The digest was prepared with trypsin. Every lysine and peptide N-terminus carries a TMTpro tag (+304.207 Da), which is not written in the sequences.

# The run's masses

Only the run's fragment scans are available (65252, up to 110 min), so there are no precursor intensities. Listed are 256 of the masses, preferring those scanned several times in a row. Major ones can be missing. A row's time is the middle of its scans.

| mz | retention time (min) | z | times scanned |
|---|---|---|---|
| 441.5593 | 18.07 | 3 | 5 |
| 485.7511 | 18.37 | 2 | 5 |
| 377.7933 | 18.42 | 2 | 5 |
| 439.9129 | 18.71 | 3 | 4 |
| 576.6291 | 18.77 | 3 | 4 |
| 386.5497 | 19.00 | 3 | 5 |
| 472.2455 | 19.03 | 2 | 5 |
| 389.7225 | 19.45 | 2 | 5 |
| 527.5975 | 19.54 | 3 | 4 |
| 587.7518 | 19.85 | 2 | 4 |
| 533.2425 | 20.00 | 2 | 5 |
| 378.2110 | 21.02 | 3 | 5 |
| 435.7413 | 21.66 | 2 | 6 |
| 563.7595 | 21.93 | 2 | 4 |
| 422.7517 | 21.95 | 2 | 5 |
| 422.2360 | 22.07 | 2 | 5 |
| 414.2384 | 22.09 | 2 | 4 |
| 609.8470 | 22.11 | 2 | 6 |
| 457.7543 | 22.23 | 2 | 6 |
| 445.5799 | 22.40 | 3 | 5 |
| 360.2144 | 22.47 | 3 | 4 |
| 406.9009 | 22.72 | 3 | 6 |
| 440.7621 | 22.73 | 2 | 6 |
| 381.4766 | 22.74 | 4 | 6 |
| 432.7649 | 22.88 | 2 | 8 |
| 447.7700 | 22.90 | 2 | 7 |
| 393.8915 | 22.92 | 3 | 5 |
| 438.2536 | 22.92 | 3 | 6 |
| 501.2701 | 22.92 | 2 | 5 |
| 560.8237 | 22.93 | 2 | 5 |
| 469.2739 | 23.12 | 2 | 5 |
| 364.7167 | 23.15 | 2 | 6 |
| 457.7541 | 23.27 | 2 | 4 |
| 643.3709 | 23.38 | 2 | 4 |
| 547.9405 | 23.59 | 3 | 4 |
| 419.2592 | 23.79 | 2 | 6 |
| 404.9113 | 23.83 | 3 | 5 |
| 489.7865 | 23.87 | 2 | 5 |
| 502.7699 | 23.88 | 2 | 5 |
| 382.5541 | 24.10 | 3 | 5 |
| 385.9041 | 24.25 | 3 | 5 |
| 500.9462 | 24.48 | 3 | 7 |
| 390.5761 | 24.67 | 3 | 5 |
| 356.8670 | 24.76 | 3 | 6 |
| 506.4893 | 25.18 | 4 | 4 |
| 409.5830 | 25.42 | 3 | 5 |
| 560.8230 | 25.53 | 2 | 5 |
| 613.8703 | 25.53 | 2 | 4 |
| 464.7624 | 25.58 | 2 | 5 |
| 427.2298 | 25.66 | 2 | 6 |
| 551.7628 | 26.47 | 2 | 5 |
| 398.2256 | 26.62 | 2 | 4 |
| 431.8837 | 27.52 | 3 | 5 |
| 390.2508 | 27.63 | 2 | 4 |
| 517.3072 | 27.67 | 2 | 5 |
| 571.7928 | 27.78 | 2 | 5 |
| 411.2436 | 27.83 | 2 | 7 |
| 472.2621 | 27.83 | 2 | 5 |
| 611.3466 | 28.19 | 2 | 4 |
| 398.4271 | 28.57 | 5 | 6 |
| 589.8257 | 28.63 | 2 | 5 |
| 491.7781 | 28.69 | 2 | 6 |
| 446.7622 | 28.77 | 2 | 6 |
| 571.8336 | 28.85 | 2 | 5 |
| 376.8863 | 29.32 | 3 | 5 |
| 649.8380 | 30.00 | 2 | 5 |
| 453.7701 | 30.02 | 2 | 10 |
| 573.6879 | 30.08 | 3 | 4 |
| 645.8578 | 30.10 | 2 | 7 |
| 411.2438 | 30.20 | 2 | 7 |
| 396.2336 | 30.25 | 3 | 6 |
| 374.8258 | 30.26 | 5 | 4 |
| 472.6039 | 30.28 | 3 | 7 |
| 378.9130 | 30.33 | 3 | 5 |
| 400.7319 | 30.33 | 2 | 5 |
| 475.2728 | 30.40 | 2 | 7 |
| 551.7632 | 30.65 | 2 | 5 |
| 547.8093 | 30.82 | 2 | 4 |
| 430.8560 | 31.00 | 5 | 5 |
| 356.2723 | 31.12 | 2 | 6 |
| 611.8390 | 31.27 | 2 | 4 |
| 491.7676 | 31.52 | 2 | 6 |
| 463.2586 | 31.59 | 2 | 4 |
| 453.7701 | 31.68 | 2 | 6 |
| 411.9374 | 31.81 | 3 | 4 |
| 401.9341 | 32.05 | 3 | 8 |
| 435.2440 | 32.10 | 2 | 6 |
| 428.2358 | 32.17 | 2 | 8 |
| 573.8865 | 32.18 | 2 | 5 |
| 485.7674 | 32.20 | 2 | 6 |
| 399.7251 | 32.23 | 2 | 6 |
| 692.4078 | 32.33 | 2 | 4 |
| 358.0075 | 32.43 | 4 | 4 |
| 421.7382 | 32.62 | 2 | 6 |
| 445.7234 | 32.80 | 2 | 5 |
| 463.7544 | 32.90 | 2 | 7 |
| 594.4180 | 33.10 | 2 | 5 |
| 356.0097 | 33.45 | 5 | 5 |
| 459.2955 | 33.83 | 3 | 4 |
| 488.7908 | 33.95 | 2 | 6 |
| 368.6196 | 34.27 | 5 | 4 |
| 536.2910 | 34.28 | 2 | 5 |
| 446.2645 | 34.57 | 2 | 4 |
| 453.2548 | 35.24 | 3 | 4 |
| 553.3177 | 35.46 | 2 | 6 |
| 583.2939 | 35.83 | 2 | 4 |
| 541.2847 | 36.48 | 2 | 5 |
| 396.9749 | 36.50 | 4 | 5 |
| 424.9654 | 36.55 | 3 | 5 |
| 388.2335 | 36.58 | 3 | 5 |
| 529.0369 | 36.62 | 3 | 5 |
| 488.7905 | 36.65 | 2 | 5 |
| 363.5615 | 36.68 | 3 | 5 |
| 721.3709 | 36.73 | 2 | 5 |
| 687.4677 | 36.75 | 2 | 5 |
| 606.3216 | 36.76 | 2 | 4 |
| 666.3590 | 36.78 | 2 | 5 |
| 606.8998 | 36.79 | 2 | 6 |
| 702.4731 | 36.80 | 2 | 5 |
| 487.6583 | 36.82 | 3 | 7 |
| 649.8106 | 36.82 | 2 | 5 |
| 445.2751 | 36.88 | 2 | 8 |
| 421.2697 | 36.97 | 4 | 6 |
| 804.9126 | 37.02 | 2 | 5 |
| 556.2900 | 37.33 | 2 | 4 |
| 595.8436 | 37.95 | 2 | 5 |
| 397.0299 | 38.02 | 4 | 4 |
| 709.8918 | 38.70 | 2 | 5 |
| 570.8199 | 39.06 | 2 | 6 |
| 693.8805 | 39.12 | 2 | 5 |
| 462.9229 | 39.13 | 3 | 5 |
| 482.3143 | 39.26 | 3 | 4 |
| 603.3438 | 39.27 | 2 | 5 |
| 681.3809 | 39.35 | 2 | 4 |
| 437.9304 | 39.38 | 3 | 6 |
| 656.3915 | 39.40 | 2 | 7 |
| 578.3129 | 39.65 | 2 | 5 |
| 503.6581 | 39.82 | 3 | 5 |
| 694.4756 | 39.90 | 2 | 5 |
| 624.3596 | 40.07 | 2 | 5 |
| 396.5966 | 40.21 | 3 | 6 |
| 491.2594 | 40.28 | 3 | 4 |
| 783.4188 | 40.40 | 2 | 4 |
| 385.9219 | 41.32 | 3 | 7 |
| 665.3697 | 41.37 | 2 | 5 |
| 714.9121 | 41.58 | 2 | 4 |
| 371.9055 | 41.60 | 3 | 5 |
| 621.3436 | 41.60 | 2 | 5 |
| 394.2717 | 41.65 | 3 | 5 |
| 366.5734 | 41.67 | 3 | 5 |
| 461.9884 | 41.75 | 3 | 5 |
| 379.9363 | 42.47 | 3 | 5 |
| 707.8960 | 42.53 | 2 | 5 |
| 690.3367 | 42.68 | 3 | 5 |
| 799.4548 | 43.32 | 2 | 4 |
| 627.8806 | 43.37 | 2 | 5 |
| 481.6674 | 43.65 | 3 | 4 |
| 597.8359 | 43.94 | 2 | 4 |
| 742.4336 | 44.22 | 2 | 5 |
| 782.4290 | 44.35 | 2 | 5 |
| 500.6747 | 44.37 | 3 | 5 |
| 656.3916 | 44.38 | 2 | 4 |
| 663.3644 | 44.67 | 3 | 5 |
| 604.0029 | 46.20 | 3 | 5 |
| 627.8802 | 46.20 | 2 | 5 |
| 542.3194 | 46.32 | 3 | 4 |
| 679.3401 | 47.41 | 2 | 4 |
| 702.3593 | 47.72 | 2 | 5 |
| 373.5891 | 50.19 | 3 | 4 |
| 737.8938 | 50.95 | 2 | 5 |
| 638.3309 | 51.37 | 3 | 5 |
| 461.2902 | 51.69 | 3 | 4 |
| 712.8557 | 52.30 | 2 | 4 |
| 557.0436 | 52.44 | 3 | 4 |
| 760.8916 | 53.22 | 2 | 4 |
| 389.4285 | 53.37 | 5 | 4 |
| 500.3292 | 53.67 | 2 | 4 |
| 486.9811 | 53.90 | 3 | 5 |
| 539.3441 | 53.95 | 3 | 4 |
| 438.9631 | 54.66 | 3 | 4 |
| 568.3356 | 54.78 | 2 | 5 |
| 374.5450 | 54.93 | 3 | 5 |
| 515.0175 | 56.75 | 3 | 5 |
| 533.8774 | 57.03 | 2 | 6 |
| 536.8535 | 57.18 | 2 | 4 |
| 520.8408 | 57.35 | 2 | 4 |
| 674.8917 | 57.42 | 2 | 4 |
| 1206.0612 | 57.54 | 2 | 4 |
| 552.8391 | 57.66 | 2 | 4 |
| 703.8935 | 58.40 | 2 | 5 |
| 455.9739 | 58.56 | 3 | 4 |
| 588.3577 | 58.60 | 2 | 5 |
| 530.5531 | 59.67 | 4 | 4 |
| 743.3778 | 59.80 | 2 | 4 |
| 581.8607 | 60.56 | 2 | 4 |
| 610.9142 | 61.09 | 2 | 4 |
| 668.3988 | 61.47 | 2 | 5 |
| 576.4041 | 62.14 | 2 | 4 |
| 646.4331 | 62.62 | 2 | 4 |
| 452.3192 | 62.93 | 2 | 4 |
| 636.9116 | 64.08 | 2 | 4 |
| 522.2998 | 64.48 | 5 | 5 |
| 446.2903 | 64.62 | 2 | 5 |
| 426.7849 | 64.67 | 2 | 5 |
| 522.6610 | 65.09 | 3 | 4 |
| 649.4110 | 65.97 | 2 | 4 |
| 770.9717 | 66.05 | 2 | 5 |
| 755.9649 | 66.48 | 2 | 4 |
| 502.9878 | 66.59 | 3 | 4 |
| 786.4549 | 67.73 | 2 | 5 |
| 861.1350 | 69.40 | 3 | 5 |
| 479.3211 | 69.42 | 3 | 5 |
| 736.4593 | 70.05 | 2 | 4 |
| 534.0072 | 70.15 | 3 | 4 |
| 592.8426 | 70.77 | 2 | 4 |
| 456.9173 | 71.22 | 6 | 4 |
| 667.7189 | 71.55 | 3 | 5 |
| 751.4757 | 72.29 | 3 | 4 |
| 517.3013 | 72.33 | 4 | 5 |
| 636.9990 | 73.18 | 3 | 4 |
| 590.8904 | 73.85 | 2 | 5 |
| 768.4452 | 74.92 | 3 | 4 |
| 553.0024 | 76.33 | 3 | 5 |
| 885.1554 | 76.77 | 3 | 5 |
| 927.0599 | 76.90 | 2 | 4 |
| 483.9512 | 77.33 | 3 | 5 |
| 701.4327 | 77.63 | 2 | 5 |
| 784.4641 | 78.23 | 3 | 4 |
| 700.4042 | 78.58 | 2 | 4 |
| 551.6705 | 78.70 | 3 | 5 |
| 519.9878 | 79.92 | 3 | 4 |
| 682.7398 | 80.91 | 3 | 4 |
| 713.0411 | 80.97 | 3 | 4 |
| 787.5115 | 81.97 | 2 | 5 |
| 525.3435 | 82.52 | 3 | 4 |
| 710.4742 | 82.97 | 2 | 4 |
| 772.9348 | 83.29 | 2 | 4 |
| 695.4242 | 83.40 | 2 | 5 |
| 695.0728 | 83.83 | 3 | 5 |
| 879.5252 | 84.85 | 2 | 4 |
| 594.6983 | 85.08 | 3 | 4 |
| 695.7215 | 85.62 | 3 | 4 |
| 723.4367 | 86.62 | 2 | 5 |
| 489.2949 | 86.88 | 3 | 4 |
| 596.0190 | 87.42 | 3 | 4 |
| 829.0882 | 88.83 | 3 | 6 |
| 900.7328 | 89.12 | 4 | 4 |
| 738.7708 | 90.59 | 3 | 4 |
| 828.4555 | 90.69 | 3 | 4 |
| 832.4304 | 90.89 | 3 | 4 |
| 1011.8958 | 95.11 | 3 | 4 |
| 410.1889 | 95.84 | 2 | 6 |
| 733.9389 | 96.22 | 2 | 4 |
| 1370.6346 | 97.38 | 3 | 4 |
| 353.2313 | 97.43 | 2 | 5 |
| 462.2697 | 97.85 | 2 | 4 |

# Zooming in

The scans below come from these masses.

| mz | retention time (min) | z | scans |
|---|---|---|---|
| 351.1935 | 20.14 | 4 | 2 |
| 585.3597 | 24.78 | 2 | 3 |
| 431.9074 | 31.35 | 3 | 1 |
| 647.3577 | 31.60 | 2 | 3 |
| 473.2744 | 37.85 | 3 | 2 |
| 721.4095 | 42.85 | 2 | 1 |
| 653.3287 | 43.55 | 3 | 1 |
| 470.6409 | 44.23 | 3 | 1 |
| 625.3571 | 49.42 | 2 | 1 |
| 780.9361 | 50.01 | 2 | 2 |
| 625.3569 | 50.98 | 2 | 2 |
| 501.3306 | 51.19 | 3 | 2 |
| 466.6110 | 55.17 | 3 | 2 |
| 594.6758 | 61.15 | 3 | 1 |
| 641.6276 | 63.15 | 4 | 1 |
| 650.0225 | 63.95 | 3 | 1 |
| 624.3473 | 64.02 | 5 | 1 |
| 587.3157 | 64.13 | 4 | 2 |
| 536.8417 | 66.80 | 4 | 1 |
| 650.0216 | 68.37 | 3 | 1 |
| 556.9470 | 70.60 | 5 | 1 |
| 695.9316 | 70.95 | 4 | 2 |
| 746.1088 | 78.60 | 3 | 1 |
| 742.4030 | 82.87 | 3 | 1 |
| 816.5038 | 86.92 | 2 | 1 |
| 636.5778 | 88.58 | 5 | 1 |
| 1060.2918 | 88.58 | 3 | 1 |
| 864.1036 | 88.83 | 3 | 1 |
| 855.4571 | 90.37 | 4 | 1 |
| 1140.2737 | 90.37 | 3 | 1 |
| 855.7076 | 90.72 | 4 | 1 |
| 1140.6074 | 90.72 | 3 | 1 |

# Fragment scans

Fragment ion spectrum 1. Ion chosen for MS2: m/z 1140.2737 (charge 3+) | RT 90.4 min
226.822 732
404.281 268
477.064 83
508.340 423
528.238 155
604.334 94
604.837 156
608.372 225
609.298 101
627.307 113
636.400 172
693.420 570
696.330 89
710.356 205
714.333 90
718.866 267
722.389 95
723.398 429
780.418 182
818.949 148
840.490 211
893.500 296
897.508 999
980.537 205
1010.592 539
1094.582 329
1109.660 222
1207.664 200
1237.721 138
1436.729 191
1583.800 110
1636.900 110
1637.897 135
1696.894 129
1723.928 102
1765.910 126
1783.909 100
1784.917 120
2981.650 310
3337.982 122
Leading candidate: VGFNGLSNINDFLSPTGGSGAVIGFGQGK, 0.90
Assignments:
226.822 732 ?
404.281 268 b1
477.064 83 ?
508.340 423 y2
528.238 155 ?
604.334 94 ?
604.837 156 ?
608.372 225 b3
609.298 101 ?
627.307 113 ?
636.400 172 y3
693.420 570 y4
696.330 89 ?
710.356 205 ?
714.333 90 ?
718.866 267 ?
722.389 95 ?
723.398 429 ?
780.418 182 ?
818.949 148 y15(2+)
840.490 211 y5
893.500 296 ?
897.508 999 y6
980.537 205 ?
1010.592 539 y7
1094.582 329 ?
1109.660 222 y8
1207.664 200 ?
1237.721 138 y10
1436.729 191 ?
1583.800 110 ?
1636.900 110 y15
1637.897 135 y15 M+1
1696.894 129 ?
1723.928 102 y16
1765.910 126 b14-17
1783.909 100 ?
1784.917 120 ?
2981.650 310 ?
3337.982 122 ?

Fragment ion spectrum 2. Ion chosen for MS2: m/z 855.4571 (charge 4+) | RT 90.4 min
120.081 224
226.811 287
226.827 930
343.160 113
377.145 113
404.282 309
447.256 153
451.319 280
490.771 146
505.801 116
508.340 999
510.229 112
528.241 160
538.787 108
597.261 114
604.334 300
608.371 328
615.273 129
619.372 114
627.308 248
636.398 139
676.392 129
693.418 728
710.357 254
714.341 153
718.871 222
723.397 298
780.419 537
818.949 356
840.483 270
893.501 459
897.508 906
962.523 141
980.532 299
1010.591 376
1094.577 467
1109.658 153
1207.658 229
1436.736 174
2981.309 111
Same neutral mass as scan 1, at another charge and at about the same time. The peaks in common include scan 1's y2, y3, y4, y5, y6, y7, y8 and y15(2+).
Leading candidate: VGFNGLSNINDFLSPTGGSGAVIGFGQGK, 0.90
Assignments:
120.081 224 F immonium
226.811 287 ?
226.827 930 ?
343.160 113 IND internal
377.145 113 NDF internal
404.282 309 b1
447.256 153 ?
451.319 280 y1
490.771 146 ?
505.801 116 y7(2+)
508.340 999 y2
510.229 112 ?
528.241 160 ?
538.787 108 ?
597.261 114 ?
604.334 300 ?
608.371 328 b3
615.273 129 ?
619.372 114 ?
627.308 248 ?
636.398 139 y3
676.392 129 y4-17
693.418 728 y4
710.357 254 ?
714.341 153 ?
718.871 222 ?
723.397 298 ?
780.419 537 ?
818.949 356 y15(2+)
840.483 270 y5
893.501 459 ?
897.508 906 y6
962.523 141 b7-17
980.532 299 ?
1010.591 376 y7
1094.577 467 ?
1109.658 153 y8
1207.658 229 ?
1436.736 174 ?
2981.309 111 ?

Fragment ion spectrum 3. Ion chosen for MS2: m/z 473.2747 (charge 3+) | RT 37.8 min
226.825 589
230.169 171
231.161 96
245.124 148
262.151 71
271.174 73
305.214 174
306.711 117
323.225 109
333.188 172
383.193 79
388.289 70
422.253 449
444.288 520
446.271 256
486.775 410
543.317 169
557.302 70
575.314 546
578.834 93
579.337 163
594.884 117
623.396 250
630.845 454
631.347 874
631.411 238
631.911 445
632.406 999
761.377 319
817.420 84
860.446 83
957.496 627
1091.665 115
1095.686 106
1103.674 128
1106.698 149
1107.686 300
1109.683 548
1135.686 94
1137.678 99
Leading candidate: RPVADEIASR, 0.99
Assignments:
226.825 589 ?
230.169 171 ?
231.161 96 b1(2+)
245.124 148 y2-17
262.151 71 y2
271.174 73 b2-17(2+)
305.214 174 intact tag
306.711 117 ?
323.225 109 ?
333.188 172 y3
383.193 79 PVAD internal
388.289 70 ?
422.253 449 b5(2+)
444.288 520 ?
446.271 256 y4
486.775 410 b6(2+)
543.317 169 b7(2+)
557.302 70 y5-18
575.314 546 y5
578.834 93 b8(2+)
579.337 163 ?
594.884 117 ?
623.396 250 ?
630.845 454 ?
631.347 874 ?
631.411 238 ?
631.911 445 ?
632.406 999 ?
761.377 319 y7
817.420 84 ?
860.446 83 y8
957.496 627 y9
1091.665 115 ?
1095.686 106 ?
1103.674 128 ?
1106.698 149 ?
1107.686 300 ?
1109.683 548 ?
1135.686 94 ?
1137.678 99 ?

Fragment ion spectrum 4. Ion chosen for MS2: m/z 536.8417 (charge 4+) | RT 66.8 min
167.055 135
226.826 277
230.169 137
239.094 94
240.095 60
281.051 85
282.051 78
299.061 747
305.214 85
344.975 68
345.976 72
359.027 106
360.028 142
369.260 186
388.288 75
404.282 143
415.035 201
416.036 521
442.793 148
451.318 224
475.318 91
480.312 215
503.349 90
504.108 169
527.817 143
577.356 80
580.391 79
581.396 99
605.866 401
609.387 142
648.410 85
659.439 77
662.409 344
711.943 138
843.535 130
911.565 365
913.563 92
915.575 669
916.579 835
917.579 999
Leading candidate: TTDKVGLVIGTK, 0.99
Assignments:
167.055 135 ?
226.826 277 ?
230.169 137 ?
239.094 94 ?
240.095 60 ?
281.051 85 ?
282.051 78 ?
299.061 747 ?
305.214 85 intact tag
344.975 68 ?
345.976 72 ?
359.027 106 ?
360.028 142 ?
369.260 186 ?
388.288 75 ?
404.282 143 ?
415.035 201 ?
416.036 521 ?
442.793 148 ?
451.318 224 y1
475.318 91 ?
480.312 215 ?
503.349 90 ?
504.108 169 ?
527.817 143 b4(2+)
577.356 80 b5(2+)
580.391 79 ?
581.396 99 ?
605.866 401 b6(2+)
609.387 142 y3
648.410 85 ?
659.439 77 ?
662.409 344 b7(2+)
711.943 138 b8(2+)
843.535 130 ?
911.565 365 ?
913.563 92 ?
915.575 669 ?
916.579 835 ?
917.579 999 ?

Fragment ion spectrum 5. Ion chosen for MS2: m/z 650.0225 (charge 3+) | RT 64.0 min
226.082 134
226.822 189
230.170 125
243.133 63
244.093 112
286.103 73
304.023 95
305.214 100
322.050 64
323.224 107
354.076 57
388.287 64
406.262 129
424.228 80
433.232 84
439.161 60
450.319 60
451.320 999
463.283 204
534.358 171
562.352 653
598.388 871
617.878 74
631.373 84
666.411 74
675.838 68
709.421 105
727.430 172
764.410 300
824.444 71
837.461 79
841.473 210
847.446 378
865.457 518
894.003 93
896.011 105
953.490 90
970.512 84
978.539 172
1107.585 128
Leading candidate: TGVSN(+0.98)TLENEFK, 0.99
Assignments:
226.082 134 EN-18 internal
226.822 189 ?
230.170 125 ?
243.133 63 LE internal
244.093 112 EN internal
286.103 73 ?
304.023 95 ?
305.214 100 intact tag
322.050 64 ?
323.224 107 ?
354.076 57 ?
388.287 64 ?
406.262 129 b1
424.228 80 ?
433.232 84 ?
439.161 60 ?
450.319 60 ?
451.320 999 y1
463.283 204 b2
534.358 171 a3
562.352 653 b3
598.388 871 y2
617.878 74 ?
631.373 84 b4-18
666.411 74 ?
675.838 68 ?
709.421 105 y3-18
727.430 172 y3
764.410 300 b5
824.444 71 y4-17
837.461 79 a6
841.473 210 y4
847.446 378 b6-18
865.457 518 b6
894.003 93 ?
896.011 105 ?
953.490 90 y5-17
970.512 84 y5
978.539 172 b7
1107.585 128 b8

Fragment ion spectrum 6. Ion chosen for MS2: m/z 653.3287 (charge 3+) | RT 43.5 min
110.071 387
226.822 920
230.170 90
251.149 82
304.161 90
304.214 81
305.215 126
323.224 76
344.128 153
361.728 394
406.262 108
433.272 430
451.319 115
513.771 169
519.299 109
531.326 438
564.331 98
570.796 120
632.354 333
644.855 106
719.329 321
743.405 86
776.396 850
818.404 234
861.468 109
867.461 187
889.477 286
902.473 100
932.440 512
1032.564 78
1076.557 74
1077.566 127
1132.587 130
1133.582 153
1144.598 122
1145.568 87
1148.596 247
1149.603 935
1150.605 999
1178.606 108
Leading candidate: QPMDIHNVGTQEER, 0.99
Assignments:
110.071 387 H immonium
226.822 920 ?
230.170 90 ?
251.149 82 ?
304.161 90 y2
304.214 81 ?
305.215 126 intact tag
323.224 76 ?
344.128 153 PMD internal
361.728 394 ?
406.262 108 ?
433.272 430 b1
451.319 115 ?
513.771 169 b6(2+)
519.299 109 ?
531.326 438 ?
564.331 98 ?
570.796 120 b7(2+)
632.354 333 ?
644.855 106 ?
719.329 321 y6
743.405 86 ?
776.396 850 b4
818.404 234 y7
861.468 109 ?
867.461 187 ?
889.477 286 b5
902.473 100 ?
932.440 512 y8
1032.564 78 ?
1076.557 74 ?
1077.566 127 ?
1132.587 130 ?
1133.582 153 ?
1144.598 122 ?
1145.568 87 ?
1148.596 247 ?
1149.603 935 ?
1150.605 999 ?
1178.606 108 ?

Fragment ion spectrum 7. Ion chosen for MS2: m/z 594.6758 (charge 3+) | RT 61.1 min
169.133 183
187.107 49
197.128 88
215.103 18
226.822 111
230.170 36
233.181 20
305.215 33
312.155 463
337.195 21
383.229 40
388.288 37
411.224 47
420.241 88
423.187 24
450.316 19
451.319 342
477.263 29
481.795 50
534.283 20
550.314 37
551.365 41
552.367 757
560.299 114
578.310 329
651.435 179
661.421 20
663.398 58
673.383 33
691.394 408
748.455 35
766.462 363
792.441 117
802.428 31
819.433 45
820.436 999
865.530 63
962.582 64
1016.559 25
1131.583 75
Leading candidate: DGTLEPVDVTK, 0.99
Assignments:
169.133 183 PV-28 internal
187.107 49 VD-28 internal
197.128 88 PV internal
215.103 18 VD internal
226.822 111 ?
230.170 36 ?
233.181 20 ?
305.215 33 intact tag
312.155 463 PVD internal
337.195 21 ?
383.229 40 ?
388.288 37 ?
411.224 47 PVDV internal
420.241 88 b1
423.187 24 ?
450.316 19 ?
451.319 342 y1
477.263 29 b2
481.795 50 y6(2+)
534.283 20 ?
550.314 37 a3
551.365 41 ?
552.367 757 y2
560.299 114 b3-18
578.310 329 b3
651.435 179 y3
661.421 20 ?
663.398 58 a4
673.383 33 b4-18
691.394 408 b4
748.455 35 y4-18
766.462 363 y4
792.441 117 a5
802.428 31 b5-18
819.433 45 ?
820.436 999 b5
865.530 63 y5
962.582 64 y6
1016.559 25 b7
1131.583 75 b8

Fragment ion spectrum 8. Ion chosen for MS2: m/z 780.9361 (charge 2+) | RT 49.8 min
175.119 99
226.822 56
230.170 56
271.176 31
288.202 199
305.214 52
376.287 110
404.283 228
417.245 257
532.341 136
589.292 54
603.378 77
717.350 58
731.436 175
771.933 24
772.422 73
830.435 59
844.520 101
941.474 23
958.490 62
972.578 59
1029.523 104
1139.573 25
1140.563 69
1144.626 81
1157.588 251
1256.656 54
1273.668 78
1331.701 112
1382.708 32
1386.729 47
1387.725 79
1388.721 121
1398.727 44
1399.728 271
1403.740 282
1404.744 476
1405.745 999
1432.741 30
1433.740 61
Leading candidate: VQAQIQGDEIR, 0.99
Assignments:
175.119 99 y1
226.822 56 ?
230.170 56 ?
271.176 31 y2-17
288.202 199 y2
305.214 52 intact tag
376.287 110 a1
404.283 228 b1
417.245 257 y3
532.341 136 b2
589.292 54 y5
603.378 77 b3
717.350 58 y6
731.436 175 b4
771.933 24 precursor-18(2+)
772.422 73 precursor-17(2+)
830.435 59 y7
844.520 101 b5
941.474 23 y8-17
958.490 62 y8
972.578 59 b6
1029.523 104 y9
1139.573 25 y10-18
1140.563 69 y10-17
1144.626 81 b8
1157.588 251 y10
1256.656 54 ?
1273.668 78 b9
1331.701 112 ?
1382.708 32 ?
1386.729 47 ?
1387.725 79 ?
1388.721 121 ?
1398.727 44 ?
1399.728 271 ?
1403.740 282 ?
1404.744 476 ?
1405.745 999 ?
1432.741 30 ?
1433.740 61 ?

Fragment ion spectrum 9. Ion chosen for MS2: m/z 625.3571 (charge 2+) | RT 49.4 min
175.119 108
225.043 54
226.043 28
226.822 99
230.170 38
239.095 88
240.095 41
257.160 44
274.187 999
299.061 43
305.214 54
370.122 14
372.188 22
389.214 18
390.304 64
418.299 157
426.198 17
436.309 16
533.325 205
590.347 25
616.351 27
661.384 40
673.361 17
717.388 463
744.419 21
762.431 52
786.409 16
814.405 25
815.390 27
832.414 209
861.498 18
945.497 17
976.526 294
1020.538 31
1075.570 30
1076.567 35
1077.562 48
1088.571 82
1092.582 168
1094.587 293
Leading candidate: LNSLEDVR, 0.40; IDGGTLDVR, 0.15; something else, 0.45
Assignments, taking the likeliest candidate:
175.119 108 y1
225.043 54 ?
226.043 28 ?
226.822 99 ?
230.170 38 ?
239.095 88 ?
240.095 41 ?
257.160 44 y2-17
274.187 999 y2
299.061 43 ?
305.214 54 intact tag
370.122 14 ?
372.188 22 y3-17
389.214 18 y3
390.304 64 a1
418.299 157 b1
426.198 17 ?
436.309 16 ?
533.325 205 ?
590.347 25 ?
616.351 27 precursor-18(2+)
661.384 40 ?
673.361 17 ?
717.388 463 ?
744.419 21 ?
762.431 52 ?
786.409 16 ?
814.405 25 y7-18
815.390 27 y7-17
832.414 209 y7
861.498 18 b5
945.497 17 ?
976.526 294 b6
1020.538 31 ?
1075.570 30 ?
1076.567 35 ?
1077.562 48 ?
1088.571 82 ?
1092.582 168 ?
1094.587 293 ?

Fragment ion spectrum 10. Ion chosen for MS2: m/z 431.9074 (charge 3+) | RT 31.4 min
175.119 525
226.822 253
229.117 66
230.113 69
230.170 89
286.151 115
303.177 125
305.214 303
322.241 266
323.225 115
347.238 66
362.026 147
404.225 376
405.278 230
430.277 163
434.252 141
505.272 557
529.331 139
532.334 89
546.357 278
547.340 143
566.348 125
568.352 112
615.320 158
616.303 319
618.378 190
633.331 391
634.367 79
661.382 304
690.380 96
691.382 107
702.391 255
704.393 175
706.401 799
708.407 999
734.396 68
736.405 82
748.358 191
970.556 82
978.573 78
Leading candidate: QLDQTTQR, 0.99
Assignments:
175.119 525 y1
226.822 253 ?
229.117 66 LD internal
230.113 69 QT internal
230.170 89 ?
286.151 115 y2-17
303.177 125 y2
305.214 303 intact tag
322.241 266 ?
323.225 115 ?
347.238 66 ?
362.026 147 ?
404.225 376 y3
405.278 230 a1
430.277 163 ?
434.252 141 ?
505.272 557 y4
529.331 139 b2-17
532.334 89 ?
546.357 278 b2
547.340 143 ?
566.348 125 ?
568.352 112 ?
615.320 158 y5-18
616.303 319 y5-17
618.378 190 ?
633.331 391 y5
634.367 79 ?
661.382 304 b3
690.380 96 ?
691.382 107 ?
702.391 255 ?
704.393 175 ?
706.401 799 ?
708.407 999 ?
734.396 68 ?
736.405 82 ?
748.358 191 y6
970.556 82 ?
978.573 78 ?

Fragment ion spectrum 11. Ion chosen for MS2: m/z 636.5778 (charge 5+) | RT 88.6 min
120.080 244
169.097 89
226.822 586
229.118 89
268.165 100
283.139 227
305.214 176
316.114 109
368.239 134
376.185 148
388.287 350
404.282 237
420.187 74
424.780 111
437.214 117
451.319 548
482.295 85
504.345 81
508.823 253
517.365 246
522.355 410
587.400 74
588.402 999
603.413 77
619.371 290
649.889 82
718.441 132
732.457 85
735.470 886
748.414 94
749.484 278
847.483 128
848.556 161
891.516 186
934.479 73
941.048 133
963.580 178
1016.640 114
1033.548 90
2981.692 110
Leading candidate: VLAFLDAEDAKVPANPGILNAK, 0.99
Assignments:
120.080 244 F immonium
169.097 89 PA internal
226.822 586 ?
229.118 89 LD internal
268.165 100 VPA internal
283.139 227 PAN internal
305.214 176 intact tag
316.114 109 DAE internal
368.239 134 ?
376.185 148 FLD internal
388.287 350 ?
404.282 237 b1
420.187 74 ?
424.780 111 ?
437.214 117 PANPG internal
451.319 548 y1
482.295 85 ?
504.345 81 y2-18
508.823 253 y7(2+)
517.365 246 b2
522.355 410 y2
587.400 74 ?
588.402 999 b3
603.413 77 AKV internal
619.371 290 y3-17
649.889 82 y10(2+)
718.441 132 DAKV internal
732.457 85 y4-17
735.470 886 b4
748.414 94 EDAK internal
749.484 278 y4
847.483 128 ?
848.556 161 b5
891.516 186 b11(2+)
934.479 73 ?
941.048 133 b12(2+)
963.580 178 b6
1016.640 114 y7
1033.548 90 ?
2981.692 110 ?

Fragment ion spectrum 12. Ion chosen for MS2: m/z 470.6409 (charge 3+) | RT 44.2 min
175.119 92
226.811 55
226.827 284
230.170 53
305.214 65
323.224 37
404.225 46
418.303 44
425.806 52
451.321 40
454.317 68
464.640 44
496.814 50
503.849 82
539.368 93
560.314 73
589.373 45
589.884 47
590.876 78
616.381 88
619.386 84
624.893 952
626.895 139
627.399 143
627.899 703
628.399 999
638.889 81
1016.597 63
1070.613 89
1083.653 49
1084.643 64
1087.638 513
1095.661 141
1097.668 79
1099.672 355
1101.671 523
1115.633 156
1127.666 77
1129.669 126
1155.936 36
Leading candidate: IKGVATGR, 0.90
Assignments:
175.119 92 y1
226.811 55 ?
226.827 284 ?
230.170 53 ?
305.214 65 intact tag
323.224 37 ?
404.225 46 y4
418.303 44 b1
425.806 52 b2(2+)
451.321 40 ?
454.317 68 b3(2+)
464.640 44 precursor-18(3+)
496.814 50 y7(2+)
503.849 82 b4(2+)
539.368 93 b5(2+)
560.314 73 y6
589.373 45 ?
589.884 47 b6(2+)
590.876 78 ?
616.381 88 ?
619.386 84 ?
624.893 952 ?
626.895 139 ?
627.399 143 ?
627.899 703 ?
628.399 999 ?
638.889 81 ?
1016.597 63 ?
1070.613 89 ?
1083.653 49 ?
1084.643 64 ?
1087.638 513 ?
1095.661 141 ?
1097.668 79 ?
1099.672 355 ?
1101.671 523 ?
1115.633 156 ?
1127.666 77 ?
1129.669 126 ?
1155.936 36 ?

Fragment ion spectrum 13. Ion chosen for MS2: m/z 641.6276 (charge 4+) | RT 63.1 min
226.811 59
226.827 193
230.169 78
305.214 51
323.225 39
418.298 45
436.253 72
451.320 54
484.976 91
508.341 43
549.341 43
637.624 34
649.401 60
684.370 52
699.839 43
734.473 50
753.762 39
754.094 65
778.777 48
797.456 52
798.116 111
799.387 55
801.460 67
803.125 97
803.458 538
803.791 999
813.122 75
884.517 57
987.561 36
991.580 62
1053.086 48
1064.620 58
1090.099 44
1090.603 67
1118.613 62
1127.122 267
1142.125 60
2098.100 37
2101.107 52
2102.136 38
Leading candidate: MFTINAEVRKEQGK, 0.90
Assignments:
226.811 59 ?
226.827 193 ?
230.169 78 ?
305.214 51 intact tag
323.225 39 ?
418.298 45 ?
436.253 72 b1
451.320 54 y1
484.976 91 y7(3+)
508.341 43 y2
549.341 43 ?
637.624 34 ?
649.401 60 ?
684.370 52 b3
699.839 43 ?
734.473 50 ?
753.762 39 ?
754.094 65 ?
778.777 48 ?
797.456 52 b4
798.116 111 ?
799.387 55 ?
801.460 67 ?
803.125 97 ?
803.458 538 ?
803.791 999 ?
813.122 75 ?
884.517 57 ?
987.561 36 ?
991.580 62 ?
1053.086 48 ?
1064.620 58 y13(2+)
1090.099 44 ?
1090.603 67 ?
1118.613 62 ?
1127.122 267 ?
1142.125 60 ?
2098.100 37 ?
2101.107 52 ?
2102.136 38 ?

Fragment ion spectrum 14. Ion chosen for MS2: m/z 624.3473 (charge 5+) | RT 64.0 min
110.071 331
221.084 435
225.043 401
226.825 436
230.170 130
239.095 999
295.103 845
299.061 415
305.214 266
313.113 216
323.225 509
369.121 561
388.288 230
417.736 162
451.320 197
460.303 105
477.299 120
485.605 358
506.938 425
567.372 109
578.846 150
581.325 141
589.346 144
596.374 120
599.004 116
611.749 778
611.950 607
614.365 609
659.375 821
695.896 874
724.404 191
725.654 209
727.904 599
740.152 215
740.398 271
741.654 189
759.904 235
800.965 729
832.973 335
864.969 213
Leading candidate: no peptide assigned

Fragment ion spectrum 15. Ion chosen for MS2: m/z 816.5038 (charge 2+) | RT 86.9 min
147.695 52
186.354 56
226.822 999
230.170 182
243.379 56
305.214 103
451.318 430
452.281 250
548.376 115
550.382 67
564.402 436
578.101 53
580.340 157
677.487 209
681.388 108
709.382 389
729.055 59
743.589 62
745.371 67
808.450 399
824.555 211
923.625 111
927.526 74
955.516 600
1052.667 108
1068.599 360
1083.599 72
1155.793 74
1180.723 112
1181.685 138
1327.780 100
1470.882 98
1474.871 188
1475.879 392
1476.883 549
Leading candidate: FQEVFILK, 0.99
Assignments:
147.695 52 ?
186.354 56 ?
226.822 999 ?
230.170 182 ?
243.379 56 ?
305.214 103 intact tag
451.318 430 y1
452.281 250 b1
548.376 115 ?
550.382 67 ?
564.402 436 y2
578.101 53 ?
580.340 157 b2
677.487 209 y3
681.388 108 a3
709.382 389 b3
729.055 59 ?
743.589 62 ?
745.371 67 ?
808.450 399 b4
824.555 211 y4
923.625 111 y5
927.526 74 a5
955.516 600 b5
1052.667 108 y6
1068.599 360 b6
1083.599 72 ?
1155.793 74 ?
1180.723 112 y7
1181.685 138 b7
1327.780 100 ?
1470.882 98 ?
1474.871 188 ?
1475.879 392 ?
1476.883 549 ?

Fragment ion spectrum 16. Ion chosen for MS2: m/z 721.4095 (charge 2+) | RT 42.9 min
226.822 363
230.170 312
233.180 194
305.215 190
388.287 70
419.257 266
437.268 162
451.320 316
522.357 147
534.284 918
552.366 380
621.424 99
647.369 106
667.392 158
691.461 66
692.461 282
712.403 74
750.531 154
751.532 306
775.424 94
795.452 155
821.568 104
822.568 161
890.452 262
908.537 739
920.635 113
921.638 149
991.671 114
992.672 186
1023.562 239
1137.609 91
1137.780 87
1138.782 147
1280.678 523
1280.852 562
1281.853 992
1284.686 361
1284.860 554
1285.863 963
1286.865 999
Leading candidate: NN(+0.98)LQDTK, 0.99
Assignments:
226.822 363 ?
230.170 312 ?
233.180 194 ?
305.215 190 intact tag
388.287 70 ?
419.257 266 b1
437.268 162 ?
451.320 316 y1
522.357 147 ?
534.284 918 b2
552.366 380 y2
621.424 99 ?
647.369 106 b3
667.392 158 y3
691.461 66 ?
692.461 282 ?
712.403 74 precursor-18(2+)
750.531 154 ?
751.532 306 ?
775.424 94 b4
795.452 155 y4
821.568 104 ?
822.568 161 ?
890.452 262 b5
908.537 739 y5
920.635 113 ?
921.638 149 ?
991.671 114 ?
992.672 186 ?
1023.562 239 y6
1137.609 91 ?
1137.780 87 ?
1138.782 147 ?
1280.678 523 ?
1280.852 562 ?
1281.853 992 ?
1284.686 361 ?
1284.860 554 ?
1285.863 963 ?
1286.865 999 ?

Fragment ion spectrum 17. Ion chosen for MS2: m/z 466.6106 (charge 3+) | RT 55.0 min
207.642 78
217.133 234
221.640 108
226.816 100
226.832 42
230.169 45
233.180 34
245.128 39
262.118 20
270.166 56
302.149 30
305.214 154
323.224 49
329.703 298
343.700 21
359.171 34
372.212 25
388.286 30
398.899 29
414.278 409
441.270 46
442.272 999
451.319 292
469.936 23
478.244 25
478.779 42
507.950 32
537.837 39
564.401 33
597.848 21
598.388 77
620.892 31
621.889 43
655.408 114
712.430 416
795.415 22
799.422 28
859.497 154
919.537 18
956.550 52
Leading candidate: HPFGGFK, 0.99
Assignments:
207.642 78 ?
217.133 234 PF-28 internal
221.640 108 b1(2+)
226.816 100 ?
226.832 42 ?
230.169 45 ?
233.180 34 ?
245.128 39 PF internal
262.118 20 FGG internal
270.166 56 b2(2+)
302.149 30 PFG internal
305.214 154 intact tag
323.224 49 ?
329.703 298 ?
343.700 21 b3(2+)
359.171 34 PFGG internal
372.212 25 b4(2+)
388.286 30 ?
398.899 29 ?
414.278 409 a1
441.270 46 ?
442.272 999 b1
451.319 292 y1
469.936 23 ?
478.244 25 ?
478.779 42 y6(2+)
507.950 32 ?
537.837 39 ?
564.401 33 ?
597.848 21 ?
598.388 77 y2
620.892 31 ?
621.889 43 ?
655.408 114 y3
712.430 416 y4
795.415 22 ?
799.422 28 ?
859.497 154 y5
919.537 18 ?
956.550 52 y6

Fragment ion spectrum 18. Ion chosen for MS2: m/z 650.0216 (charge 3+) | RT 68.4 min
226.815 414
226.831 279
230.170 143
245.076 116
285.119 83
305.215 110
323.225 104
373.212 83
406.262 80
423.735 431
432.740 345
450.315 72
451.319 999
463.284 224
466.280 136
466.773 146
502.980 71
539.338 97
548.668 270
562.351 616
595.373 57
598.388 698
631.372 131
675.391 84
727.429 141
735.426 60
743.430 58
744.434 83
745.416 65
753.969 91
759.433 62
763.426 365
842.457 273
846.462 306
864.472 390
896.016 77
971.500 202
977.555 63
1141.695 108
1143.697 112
Same precursor as scan 5, but 4 min later. A modification may sit on another residue here, which would move the fragments between the two sites. The peaks in common include that scan's b1, b2, b3, y1, y2 and y3.
Leading candidate: TGVSNTLEN(+0.98)EFK, 0.99
Assignments:
226.815 414 ?
226.831 279 ?
230.170 143 ?
245.076 116 EN(+0.98) internal
285.119 83 ?
305.215 110 intact tag
323.225 104 ?
373.212 83 ?
406.262 80 b1
423.735 431 ?
432.740 345 ?
450.315 72 ?
451.319 999 y1
463.284 224 b2
466.280 136 ?
466.773 146 ?
502.980 71 ?
539.338 97 ?
548.668 270 ?
562.351 616 b3
595.373 57 ?
598.388 698 y2
631.372 131 b4-18
675.391 84 ?
727.429 141 y3
735.426 60 ?
743.430 58 ?
744.434 83 ?
745.416 65 b5-18
753.969 91 ?
759.433 62 ?
763.426 365 b5
842.457 273 y4
846.462 306 b6-18
864.472 390 b6
896.016 77 ?
971.500 202 y5
977.555 63 b7
1141.695 108 ?
1143.697 112 ?

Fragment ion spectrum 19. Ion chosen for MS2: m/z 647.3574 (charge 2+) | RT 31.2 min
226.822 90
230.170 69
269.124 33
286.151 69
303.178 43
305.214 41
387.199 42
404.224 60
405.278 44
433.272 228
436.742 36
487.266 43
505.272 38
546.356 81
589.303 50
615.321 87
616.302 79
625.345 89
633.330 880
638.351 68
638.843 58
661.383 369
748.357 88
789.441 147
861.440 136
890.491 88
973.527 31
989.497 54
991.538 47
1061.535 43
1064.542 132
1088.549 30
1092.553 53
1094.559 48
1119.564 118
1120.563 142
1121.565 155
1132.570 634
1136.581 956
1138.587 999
Same neutral mass as scan 10, in a different charge state and at about the same time. Shared peaks include scan 10's b2, b3, y2, y3, y4, y5 and y6.
Leading candidate: QLDQTTQR, 0.99
Assignments:
226.822 90 ?
230.170 69 ?
269.124 33 ?
286.151 69 y2-17
303.178 43 y2
305.214 41 intact tag
387.199 42 y3-17
404.224 60 y3
405.278 44 a1
433.272 228 b1
436.742 36 ?
487.266 43 y4-18
505.272 38 y4
546.356 81 b2
589.303 50 ?
615.321 87 y5-18
616.302 79 y5-17
625.345 89 ?
633.330 880 y5
638.351 68 precursor-18(2+)
638.843 58 precursor-17(2+)
661.383 369 b3
748.357 88 y6
789.441 147 b4
861.440 136 y7
890.491 88 b5
973.527 31 b6-18
989.497 54 ?
991.538 47 b6
1061.535 43 ?
1064.542 132 ?
1088.549 30 ?
1092.553 53 ?
1094.559 48 ?
1119.564 118 ?
1120.563 142 ?
1121.565 155 ?
1132.570 634 ?
1136.581 956 ?
1138.587 999 ?

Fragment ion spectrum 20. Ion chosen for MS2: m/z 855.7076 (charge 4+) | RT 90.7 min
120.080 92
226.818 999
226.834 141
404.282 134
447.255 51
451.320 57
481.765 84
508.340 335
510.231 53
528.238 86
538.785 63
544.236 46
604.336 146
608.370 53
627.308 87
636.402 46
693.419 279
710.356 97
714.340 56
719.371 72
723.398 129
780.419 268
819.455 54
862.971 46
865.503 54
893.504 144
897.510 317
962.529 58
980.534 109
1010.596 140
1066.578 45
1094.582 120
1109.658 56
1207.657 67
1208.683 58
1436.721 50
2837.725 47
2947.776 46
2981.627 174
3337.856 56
Compared with scan 2, this peptide measures about 1.00 Da heavier. Recurring here: that scan's b3, y1, y2, y3, y4, y6, y7 and y8.
Leading candidate: VGFN(+0.98)GLSNINDFLSPTGGSGAVIGFGQGK, 0.99
Assignments:
120.080 92 F immonium
226.818 999 ?
226.834 141 ?
404.282 134 b1
447.255 51 ?
451.320 57 y1
481.765 84 ?
508.340 335 y2
510.231 53 ?
528.238 86 ?
538.785 63 ?
544.236 46 ?
604.336 146 ?
608.370 53 b3
627.308 87 ?
636.402 46 y3
693.419 279 y4
710.356 97 ?
714.340 56 ?
719.371 72 ?
723.398 129 b4
780.419 268 b5
819.455 54 ?
862.971 46 ?
865.503 54 a6
893.504 144 b6
897.510 317 y6
962.529 58 b7-18
980.534 109 b7
1010.596 140 y7
1066.578 45 a8
1094.582 120 b8
1109.658 56 y8
1207.657 67 b9
1208.683 58 ?
1436.721 50 b11
2837.725 47 ?
2947.776 46 ?
2981.627 174 ?
3337.856 56 ?

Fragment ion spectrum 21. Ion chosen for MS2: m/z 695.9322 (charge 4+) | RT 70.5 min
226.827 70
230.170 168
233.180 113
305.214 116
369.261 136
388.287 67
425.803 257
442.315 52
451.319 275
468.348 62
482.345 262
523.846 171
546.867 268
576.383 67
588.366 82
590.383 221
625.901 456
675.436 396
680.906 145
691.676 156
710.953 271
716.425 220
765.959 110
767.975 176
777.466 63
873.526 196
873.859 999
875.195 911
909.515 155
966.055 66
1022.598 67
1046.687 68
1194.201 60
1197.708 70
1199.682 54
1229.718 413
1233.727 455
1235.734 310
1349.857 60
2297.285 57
Leading candidate: KLIESAVANAEYKK, 0.99
Assignments:
226.827 70 ?
230.170 168 ?
233.180 113 ?
305.214 116 intact tag
369.261 136 b1(2+)
388.287 67 ?
425.803 257 b2(2+)
442.315 52 y2(2+)
451.319 275 y1
468.348 62 ?
482.345 262 b3(2+)
523.846 171 y3(2+)
546.867 268 b4(2+)
576.383 67 ?
588.366 82 y4(2+)
590.383 221 b5(2+)
625.901 456 b6(2+)
675.436 396 b7(2+)
680.906 145 y6(2+)
691.676 156 precursor-17(4+)
710.953 271 b8(2+)
716.425 220 y7(2+)
765.959 110 y8(2+)
767.975 176 b9(2+)
777.466 63 b13(3+)
873.526 196 ?
873.859 999 ?
875.195 911 ?
909.515 155 y11(2+)
966.055 66 y12(2+)
1022.598 67 y13(2+)
1046.687 68 y3
1194.201 60 ?
1197.708 70 ?
1199.682 54 ?
1229.718 413 ?
1233.727 455 ?
1235.734 310 ?
1349.857 60 b7
2297.285 57 ?

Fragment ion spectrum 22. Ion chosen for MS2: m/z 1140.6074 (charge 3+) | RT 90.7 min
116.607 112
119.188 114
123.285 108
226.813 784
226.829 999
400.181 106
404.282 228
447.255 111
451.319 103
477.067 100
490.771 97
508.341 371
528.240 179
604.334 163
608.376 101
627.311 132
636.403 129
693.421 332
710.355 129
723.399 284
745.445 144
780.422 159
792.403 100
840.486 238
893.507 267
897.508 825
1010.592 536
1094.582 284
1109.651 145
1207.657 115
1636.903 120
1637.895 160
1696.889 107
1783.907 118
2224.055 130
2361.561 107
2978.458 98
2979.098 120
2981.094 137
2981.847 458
Same neutral mass as scan 20, in a different charge state and at about the same time. The peaks in common include scan 20's b9, y1, y2, y3, y4, y6, y7 and y8.
Leading candidate: VGFN(+0.98)GLSNINDFLSPTGGSGAVIGFGQGK, 0.99
Assignments:
116.607 112 ?
119.188 114 ?
123.285 108 ?
226.813 784 ?
226.829 999 ?
400.181 106 PTGGS internal
404.282 228 b1
447.255 111 ?
451.319 103 y1
477.067 100 ?
490.771 97 ?
508.341 371 y2
528.240 179 ?
604.334 163 ?
608.376 101 b3
627.311 132 ?
636.403 129 y3
693.421 332 y4
710.355 129 ?
723.399 284 b4
745.445 144 ?
780.422 159 b5
792.403 100 ?
840.486 238 y5
893.507 267 b6
897.508 825 y6
1010.592 536 y7
1094.582 284 b8
1109.651 145 y8
1207.657 115 b9
1636.903 120 y15
1637.895 160 y15 M+1
1696.889 107 b13
1783.907 118 b14
2224.055 130 ?
2361.561 107 ?
2978.458 98 ?
2979.098 120 ?
2981.094 137 ?
2981.847 458 ?

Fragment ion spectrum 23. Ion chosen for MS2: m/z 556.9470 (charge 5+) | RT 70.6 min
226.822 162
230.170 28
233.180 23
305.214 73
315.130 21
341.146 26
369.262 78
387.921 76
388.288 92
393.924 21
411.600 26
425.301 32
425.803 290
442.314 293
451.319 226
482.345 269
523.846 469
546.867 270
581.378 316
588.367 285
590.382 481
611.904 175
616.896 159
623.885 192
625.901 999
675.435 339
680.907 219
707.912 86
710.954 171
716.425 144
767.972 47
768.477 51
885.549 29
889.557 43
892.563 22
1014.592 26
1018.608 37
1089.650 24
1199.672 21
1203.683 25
The same neutral mass as scan 21, at another charge and at about the same time. Shared peaks include scan 21's b8(2+), b9(2+), y1, y2(2+), y3(2+), y4(2+), y6(2+) and y7(2+).
Leading candidate: KLIESAVANAEYKK, 0.99
Assignments:
226.822 162 ?
230.170 28 ?
233.180 23 ?
305.214 73 intact tag
315.130 21 NAE internal
341.146 26 ?
369.262 78 b1(2+)
387.921 76 ?
388.288 92 ?
393.924 21 ?
411.600 26 ?
425.301 32 ?
425.803 290 b2(2+)
442.314 293 y2(2+)
451.319 226 y1
482.345 269 b3(2+)
523.846 469 y3(2+)
546.867 270 b4(2+)
581.378 316 b5-18(2+)
588.367 285 y4(2+)
590.382 481 b5(2+)
611.904 175 ?
616.896 159 b6-18(2+)
623.885 192 y5(2+)
625.901 999 b6(2+)
675.435 339 b7(2+)
680.907 219 y6(2+)
707.912 86 y7-17(2+)
710.954 171 b8(2+)
716.425 144 y7(2+)
767.972 47 b9(2+)
768.477 51 b9(2+) M+1
885.549 29 ?
889.557 43 ?
892.563 22 ?
1014.592 26 ?
1018.608 37 ?
1089.650 24 ?
1199.672 21 ?
1203.683 25 ?

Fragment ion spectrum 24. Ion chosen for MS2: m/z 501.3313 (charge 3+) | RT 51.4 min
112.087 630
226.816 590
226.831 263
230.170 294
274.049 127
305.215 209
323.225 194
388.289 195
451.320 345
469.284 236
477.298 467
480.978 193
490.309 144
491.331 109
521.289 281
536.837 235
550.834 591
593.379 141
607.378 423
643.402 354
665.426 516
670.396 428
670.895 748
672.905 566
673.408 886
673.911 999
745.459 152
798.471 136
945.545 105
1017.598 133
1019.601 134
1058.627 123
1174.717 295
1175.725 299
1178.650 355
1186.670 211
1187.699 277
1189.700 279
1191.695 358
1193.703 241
Leading candidate: not identified

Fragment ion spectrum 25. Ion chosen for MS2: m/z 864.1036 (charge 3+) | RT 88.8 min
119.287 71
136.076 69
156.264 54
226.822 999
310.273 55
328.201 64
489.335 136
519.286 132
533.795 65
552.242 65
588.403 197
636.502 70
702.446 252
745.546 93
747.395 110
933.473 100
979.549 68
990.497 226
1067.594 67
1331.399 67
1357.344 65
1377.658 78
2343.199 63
Leading candidate: ALVNYNSFNSWGWLDSSAVR, 0.90
Assignments:
119.287 71 ?
136.076 69 Y immonium
156.264 54 ?
226.822 999 ?
310.273 55 ?
328.201 64 y3-17
489.335 136 b2
519.286 132 y5
533.795 65 ?
552.242 65 ?
588.403 197 b3
636.502 70 ?
702.446 252 b4
745.546 93 ?
747.395 110 y7
933.473 100 y8
979.549 68 b6
990.497 226 y9
1067.594 67 ?
1331.399 67 ?
1357.344 65 ?
1377.658 78 y12
2343.199 63 ?

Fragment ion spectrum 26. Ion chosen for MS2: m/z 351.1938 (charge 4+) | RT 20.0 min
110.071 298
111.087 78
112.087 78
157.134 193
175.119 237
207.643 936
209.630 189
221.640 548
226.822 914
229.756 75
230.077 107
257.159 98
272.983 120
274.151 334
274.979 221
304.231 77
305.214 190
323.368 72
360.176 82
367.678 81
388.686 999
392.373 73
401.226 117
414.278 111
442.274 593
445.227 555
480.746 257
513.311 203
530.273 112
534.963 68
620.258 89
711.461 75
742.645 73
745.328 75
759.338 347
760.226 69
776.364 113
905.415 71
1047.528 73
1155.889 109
Leading candidate: HAIGGDESRR, 0.99
Assignments:
110.071 298 H immonium
111.087 78 ?
112.087 78 R-17 immonium
157.134 193 ?
175.119 237 y1
207.643 936 ?
209.630 189 y3(2+)
221.640 548 b1(2+)
226.822 914 ?
229.756 75 ?
230.077 107 GGD internal
257.159 98 b2(2+)
272.983 120 ?
274.151 334 y4(2+)
274.979 221 ?
304.231 77 ?
305.214 190 intact tag
323.368 72 ?
360.176 82 y6(2+)
367.678 81 ?
388.686 999 y7(2+)
392.373 73 ?
401.226 117 y3-17
414.278 111 a1
442.274 593 b1
445.227 555 y8(2+)
480.746 257 y9(2+)
513.311 203 b2
530.273 112 y4-17
534.963 68 ?
620.258 89 ?
711.461 75 ?
742.645 73 ?
745.328 75 ?
759.338 347 y7-17
760.226 69 ?
776.364 113 y7
905.415 71 ?
1047.528 73 ?
1155.889 109 ?

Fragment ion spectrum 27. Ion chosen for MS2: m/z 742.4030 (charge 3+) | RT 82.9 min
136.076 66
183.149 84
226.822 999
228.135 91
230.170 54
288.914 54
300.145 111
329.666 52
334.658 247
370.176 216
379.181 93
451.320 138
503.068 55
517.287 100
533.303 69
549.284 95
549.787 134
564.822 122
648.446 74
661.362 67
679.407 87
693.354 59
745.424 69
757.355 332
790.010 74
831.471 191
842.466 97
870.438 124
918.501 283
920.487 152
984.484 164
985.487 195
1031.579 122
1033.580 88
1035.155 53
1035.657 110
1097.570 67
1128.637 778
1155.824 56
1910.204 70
Leading candidate: M(+15.99)M(+15.99)SALNLPLSGIQSTLGR, 0.99
Assignments:
136.076 66 ?
183.149 84 ?
226.822 999 ?
228.135 91 ?
230.170 54 ?
288.914 54 ?
300.145 111 ?
329.666 52 ?
334.658 247 ?
370.176 216 ?
379.181 93 ?
451.320 138 ?
503.068 55 ?
517.287 100 ?
533.303 69 y5
549.284 95 ?
549.787 134 ?
564.822 122 y11(2+)
648.446 74 ?
661.362 67 y6
679.407 87 ?
693.354 59 b4-64
745.424 69 ?
757.355 332 b4
790.010 74 ?
831.471 191 y8
842.466 97 ?
870.438 124 b5
918.501 283 y9
920.487 152 b6-64
984.484 164 b6
985.487 195 b6 M+1
1031.579 122 y10
1033.580 88 ?
1035.155 53 ?
1035.657 110 ?
1097.570 67 b7
1128.637 778 y11
1155.824 56 ?
1910.204 70 ?

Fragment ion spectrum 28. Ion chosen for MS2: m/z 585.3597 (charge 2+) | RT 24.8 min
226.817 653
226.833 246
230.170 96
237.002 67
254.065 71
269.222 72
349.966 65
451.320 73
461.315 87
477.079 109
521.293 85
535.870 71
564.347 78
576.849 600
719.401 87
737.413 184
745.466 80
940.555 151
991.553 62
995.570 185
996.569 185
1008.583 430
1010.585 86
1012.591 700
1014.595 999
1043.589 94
Leading candidate: not identified

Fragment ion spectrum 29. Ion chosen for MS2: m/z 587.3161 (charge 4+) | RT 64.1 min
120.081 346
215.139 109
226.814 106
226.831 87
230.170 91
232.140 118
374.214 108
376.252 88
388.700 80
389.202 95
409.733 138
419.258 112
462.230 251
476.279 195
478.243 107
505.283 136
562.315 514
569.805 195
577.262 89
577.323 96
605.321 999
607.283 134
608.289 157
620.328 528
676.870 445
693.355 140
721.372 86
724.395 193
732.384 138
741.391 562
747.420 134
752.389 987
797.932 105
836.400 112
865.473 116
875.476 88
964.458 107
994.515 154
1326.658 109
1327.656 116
Leading candidate: NGEFIEITEKDTEGR, 0.99
Assignments:
120.081 346 F immonium
215.139 109 IT internal
226.814 106 ?
226.831 87 ?
230.170 91 ?
232.140 118 y2
374.214 108 ?
376.252 88 ?
388.700 80 ?
389.202 95 ?
409.733 138 ?
419.258 112 b1
462.230 251 y4
476.279 195 b2
478.243 107 ?
505.283 136 y6(2+)
562.315 514 ?
569.805 195 y7(2+)
577.262 89 y5
577.323 96 a3
605.321 999 b3
607.283 134 ?
608.289 157 ?
620.328 528 y8(2+)
676.870 445 y9(2+)
693.355 140 ?
721.372 86 ?
724.395 193 a4
732.384 138 y10-18(2+)
741.391 562 y10(2+)
747.420 134 ?
752.389 987 b4
797.932 105 y11(2+)
836.400 112 ?
865.473 116 b5
875.476 88 ?
964.458 107 ?
994.515 154 b6
1326.658 109 ?
1327.656 116 ?
Probably co-isolated: AADMTGADIEAMTR, 3+, precursor 586.29. Ions: y4 478.243, b3 562.315, y5 607.283, b4 693.355

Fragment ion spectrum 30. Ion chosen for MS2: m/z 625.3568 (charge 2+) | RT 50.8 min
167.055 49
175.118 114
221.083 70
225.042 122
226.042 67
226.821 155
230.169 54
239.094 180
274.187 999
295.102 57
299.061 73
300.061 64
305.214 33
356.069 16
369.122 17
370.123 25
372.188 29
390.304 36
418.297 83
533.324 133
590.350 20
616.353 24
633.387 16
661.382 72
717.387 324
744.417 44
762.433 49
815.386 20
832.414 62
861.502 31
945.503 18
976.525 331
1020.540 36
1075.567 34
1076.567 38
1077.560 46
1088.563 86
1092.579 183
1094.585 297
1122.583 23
Leading candidate: LNSLEDVR, 0.55; something else, 0.45
Assignments:
167.055 49 ?
175.118 114 y1
221.083 70 ?
225.042 122 ?
226.042 67 ?
226.821 155 ?
230.169 54 ?
239.094 180 ?
274.187 999 y2
295.102 57 ?
299.061 73 ?
300.061 64 ?
305.214 33 intact tag
356.069 16 ?
369.122 17 ?
370.123 25 ?
372.188 29 y3-17
390.304 36 a1
418.297 83 b1
533.324 133 ?
590.350 20 ?
616.353 24 precursor-18(2+)
633.387 16 ?
661.382 72 ?
717.387 324 ?
744.417 44 ?
762.433 49 ?
815.386 20 y7-17
832.414 62 y7
861.502 31 b5
945.503 18 ?
976.525 331 b6
1020.540 36 ?
1075.567 34 ?
1076.567 38 ?
1077.560 46 ?
1088.563 86 ?
1092.579 183 ?
1094.585 297 ?
1122.583 23 ?

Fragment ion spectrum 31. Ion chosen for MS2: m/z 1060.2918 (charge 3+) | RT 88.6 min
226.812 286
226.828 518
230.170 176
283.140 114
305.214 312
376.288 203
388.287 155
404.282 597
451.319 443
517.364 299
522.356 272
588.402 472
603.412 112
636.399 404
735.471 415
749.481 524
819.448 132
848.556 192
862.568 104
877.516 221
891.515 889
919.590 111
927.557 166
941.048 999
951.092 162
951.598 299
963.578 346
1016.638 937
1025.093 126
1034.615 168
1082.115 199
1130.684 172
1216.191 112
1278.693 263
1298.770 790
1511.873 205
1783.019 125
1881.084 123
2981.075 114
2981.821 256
Same neutral mass as scan 11, at another charge and at about the same time. Shared peaks include that scan's b5, b6, b11(2+), b12(2+), y1, y2, y4 and y7.
Leading candidate: VLAFLDAEDAKVPANPGILNAK, 0.99
Assignments:
226.812 286 ?
226.828 518 ?
230.170 176 ?
283.140 114 PAN internal
305.214 312 intact tag
376.288 203 a1
388.287 155 ?
404.282 597 b1
451.319 443 y1
517.364 299 b2
522.356 272 y2
588.402 472 b3
603.412 112 AKV internal
636.399 404 y3
735.471 415 b4
749.481 524 y4
819.448 132 ?
848.556 192 b5
862.568 104 y5
877.516 221 ?
891.515 889 b11(2+)
919.590 111 y6
927.557 166 ?
941.048 999 b12(2+)
951.092 162 y13(2+)
951.598 299 y13(2+) M+1
963.578 346 b6
1016.638 937 y7
1025.093 126 b14(2+)
1034.615 168 b7
1082.115 199 b15(2+)
1130.684 172 y8
1216.191 112 ?
1278.693 263 b9
1298.770 790 y10
1511.873 205 ?
1783.019 125 ?
1881.084 123 b12
2981.075 114 ?
2981.821 256 ?

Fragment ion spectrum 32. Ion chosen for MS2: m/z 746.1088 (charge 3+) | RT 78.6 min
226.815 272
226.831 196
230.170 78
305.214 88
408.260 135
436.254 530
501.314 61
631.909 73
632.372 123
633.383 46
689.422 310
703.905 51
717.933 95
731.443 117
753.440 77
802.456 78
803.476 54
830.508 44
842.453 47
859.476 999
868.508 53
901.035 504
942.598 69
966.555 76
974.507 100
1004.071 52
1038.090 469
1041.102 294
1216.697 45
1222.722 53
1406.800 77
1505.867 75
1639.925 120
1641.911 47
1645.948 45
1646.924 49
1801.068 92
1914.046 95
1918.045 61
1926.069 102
Leading candidate: MPVVVKDGPGFLVNR, 0.99
Assignments:
226.815 272 ?
226.831 196 ?
230.170 78 ?
305.214 88 intact tag
408.260 135 a1
436.254 530 b1
501.314 61 y4
631.909 73 b6(2+)
632.372 123 b3
633.383 46 ?
689.422 310 b7(2+)
703.905 51 y10(2+)
717.933 95 b8(2+)
731.443 117 b4
753.440 77 y11(2+)
802.456 78 y7
803.476 54 ?
830.508 44 b5
842.453 47 y8-17
859.476 999 y8
868.508 53 b11(2+)
901.035 504 y14(2+)
942.598 69 PVVVKD internal
966.555 76 ?
974.507 100 y9
1004.071 52 ?
1038.090 469 ?
1041.102 294 ?
1216.697 45 ?
1222.722 53 ?
1406.800 77 y10
1505.867 75 y11
1639.925 120 ?
1641.911 47 ?
1645.948 45 ?
1646.924 49 ?
1801.068 92 y14
1914.046 95 ?
1918.045 61 ?
1926.069 102 ?

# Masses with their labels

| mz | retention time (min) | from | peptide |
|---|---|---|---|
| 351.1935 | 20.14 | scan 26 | HAIGGDESRR |
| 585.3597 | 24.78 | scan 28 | unlabelled |
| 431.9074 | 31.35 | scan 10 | QLDQTTQR |
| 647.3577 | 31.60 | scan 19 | QLDQTTQR |
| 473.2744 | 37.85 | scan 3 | RPVADEIASR |
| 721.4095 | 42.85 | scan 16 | NN(+0.98)LQDTK |
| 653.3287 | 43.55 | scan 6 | QPMDIHNVGTQEER |
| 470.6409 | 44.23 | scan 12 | IKGVATGR |
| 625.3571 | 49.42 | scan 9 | LNSLEDVR (only a guess) |
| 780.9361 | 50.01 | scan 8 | VQAQIQGDEIR |
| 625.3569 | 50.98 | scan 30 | LNSLEDVR (uncertain) |
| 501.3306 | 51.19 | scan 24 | unlabelled |
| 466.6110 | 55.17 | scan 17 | HPFGGFK |
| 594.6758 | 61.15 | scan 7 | DGTLEPVDVTK |
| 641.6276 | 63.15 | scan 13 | MFTINAEVRKEQGK |
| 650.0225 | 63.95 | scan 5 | TGVSN(+0.98)TLENEFK |
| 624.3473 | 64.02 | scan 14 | unlabelled |
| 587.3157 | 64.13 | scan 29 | NGEFIEITEKDTEGR |
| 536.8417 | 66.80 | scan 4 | TTDKVGLVIGTK |
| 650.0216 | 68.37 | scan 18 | TGVSNTLEN(+0.98)EFK |
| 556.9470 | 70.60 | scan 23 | KLIESAVANAEYKK |
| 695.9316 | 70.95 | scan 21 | KLIESAVANAEYKK |
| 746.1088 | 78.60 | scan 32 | MPVVVKDGPGFLVNR |
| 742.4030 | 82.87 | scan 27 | M(+15.99)M(+15.99)SALNLPLSGIQSTLGR |
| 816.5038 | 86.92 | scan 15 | FQEVFILK |
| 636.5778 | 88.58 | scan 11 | VLAFLDAEDAKVPANPGILNAK |
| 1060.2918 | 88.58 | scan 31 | VLAFLDAEDAKVPANPGILNAK |
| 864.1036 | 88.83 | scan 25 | ALVNYNSFNSWGWLDSSAVR |
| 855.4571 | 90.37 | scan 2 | VGFNGLSNINDFLSPTGGSGAVIGFGQGK |
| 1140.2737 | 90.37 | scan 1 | VGFNGLSNINDFLSPTGGSGAVIGFGQGK |
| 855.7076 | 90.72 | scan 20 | VGFN(+0.98)GLSNINDFLSPTGGSGAVIGFGQGK |
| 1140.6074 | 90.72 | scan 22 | VGFN(+0.98)GLSNINDFLSPTGGSGAVIGFGQGK |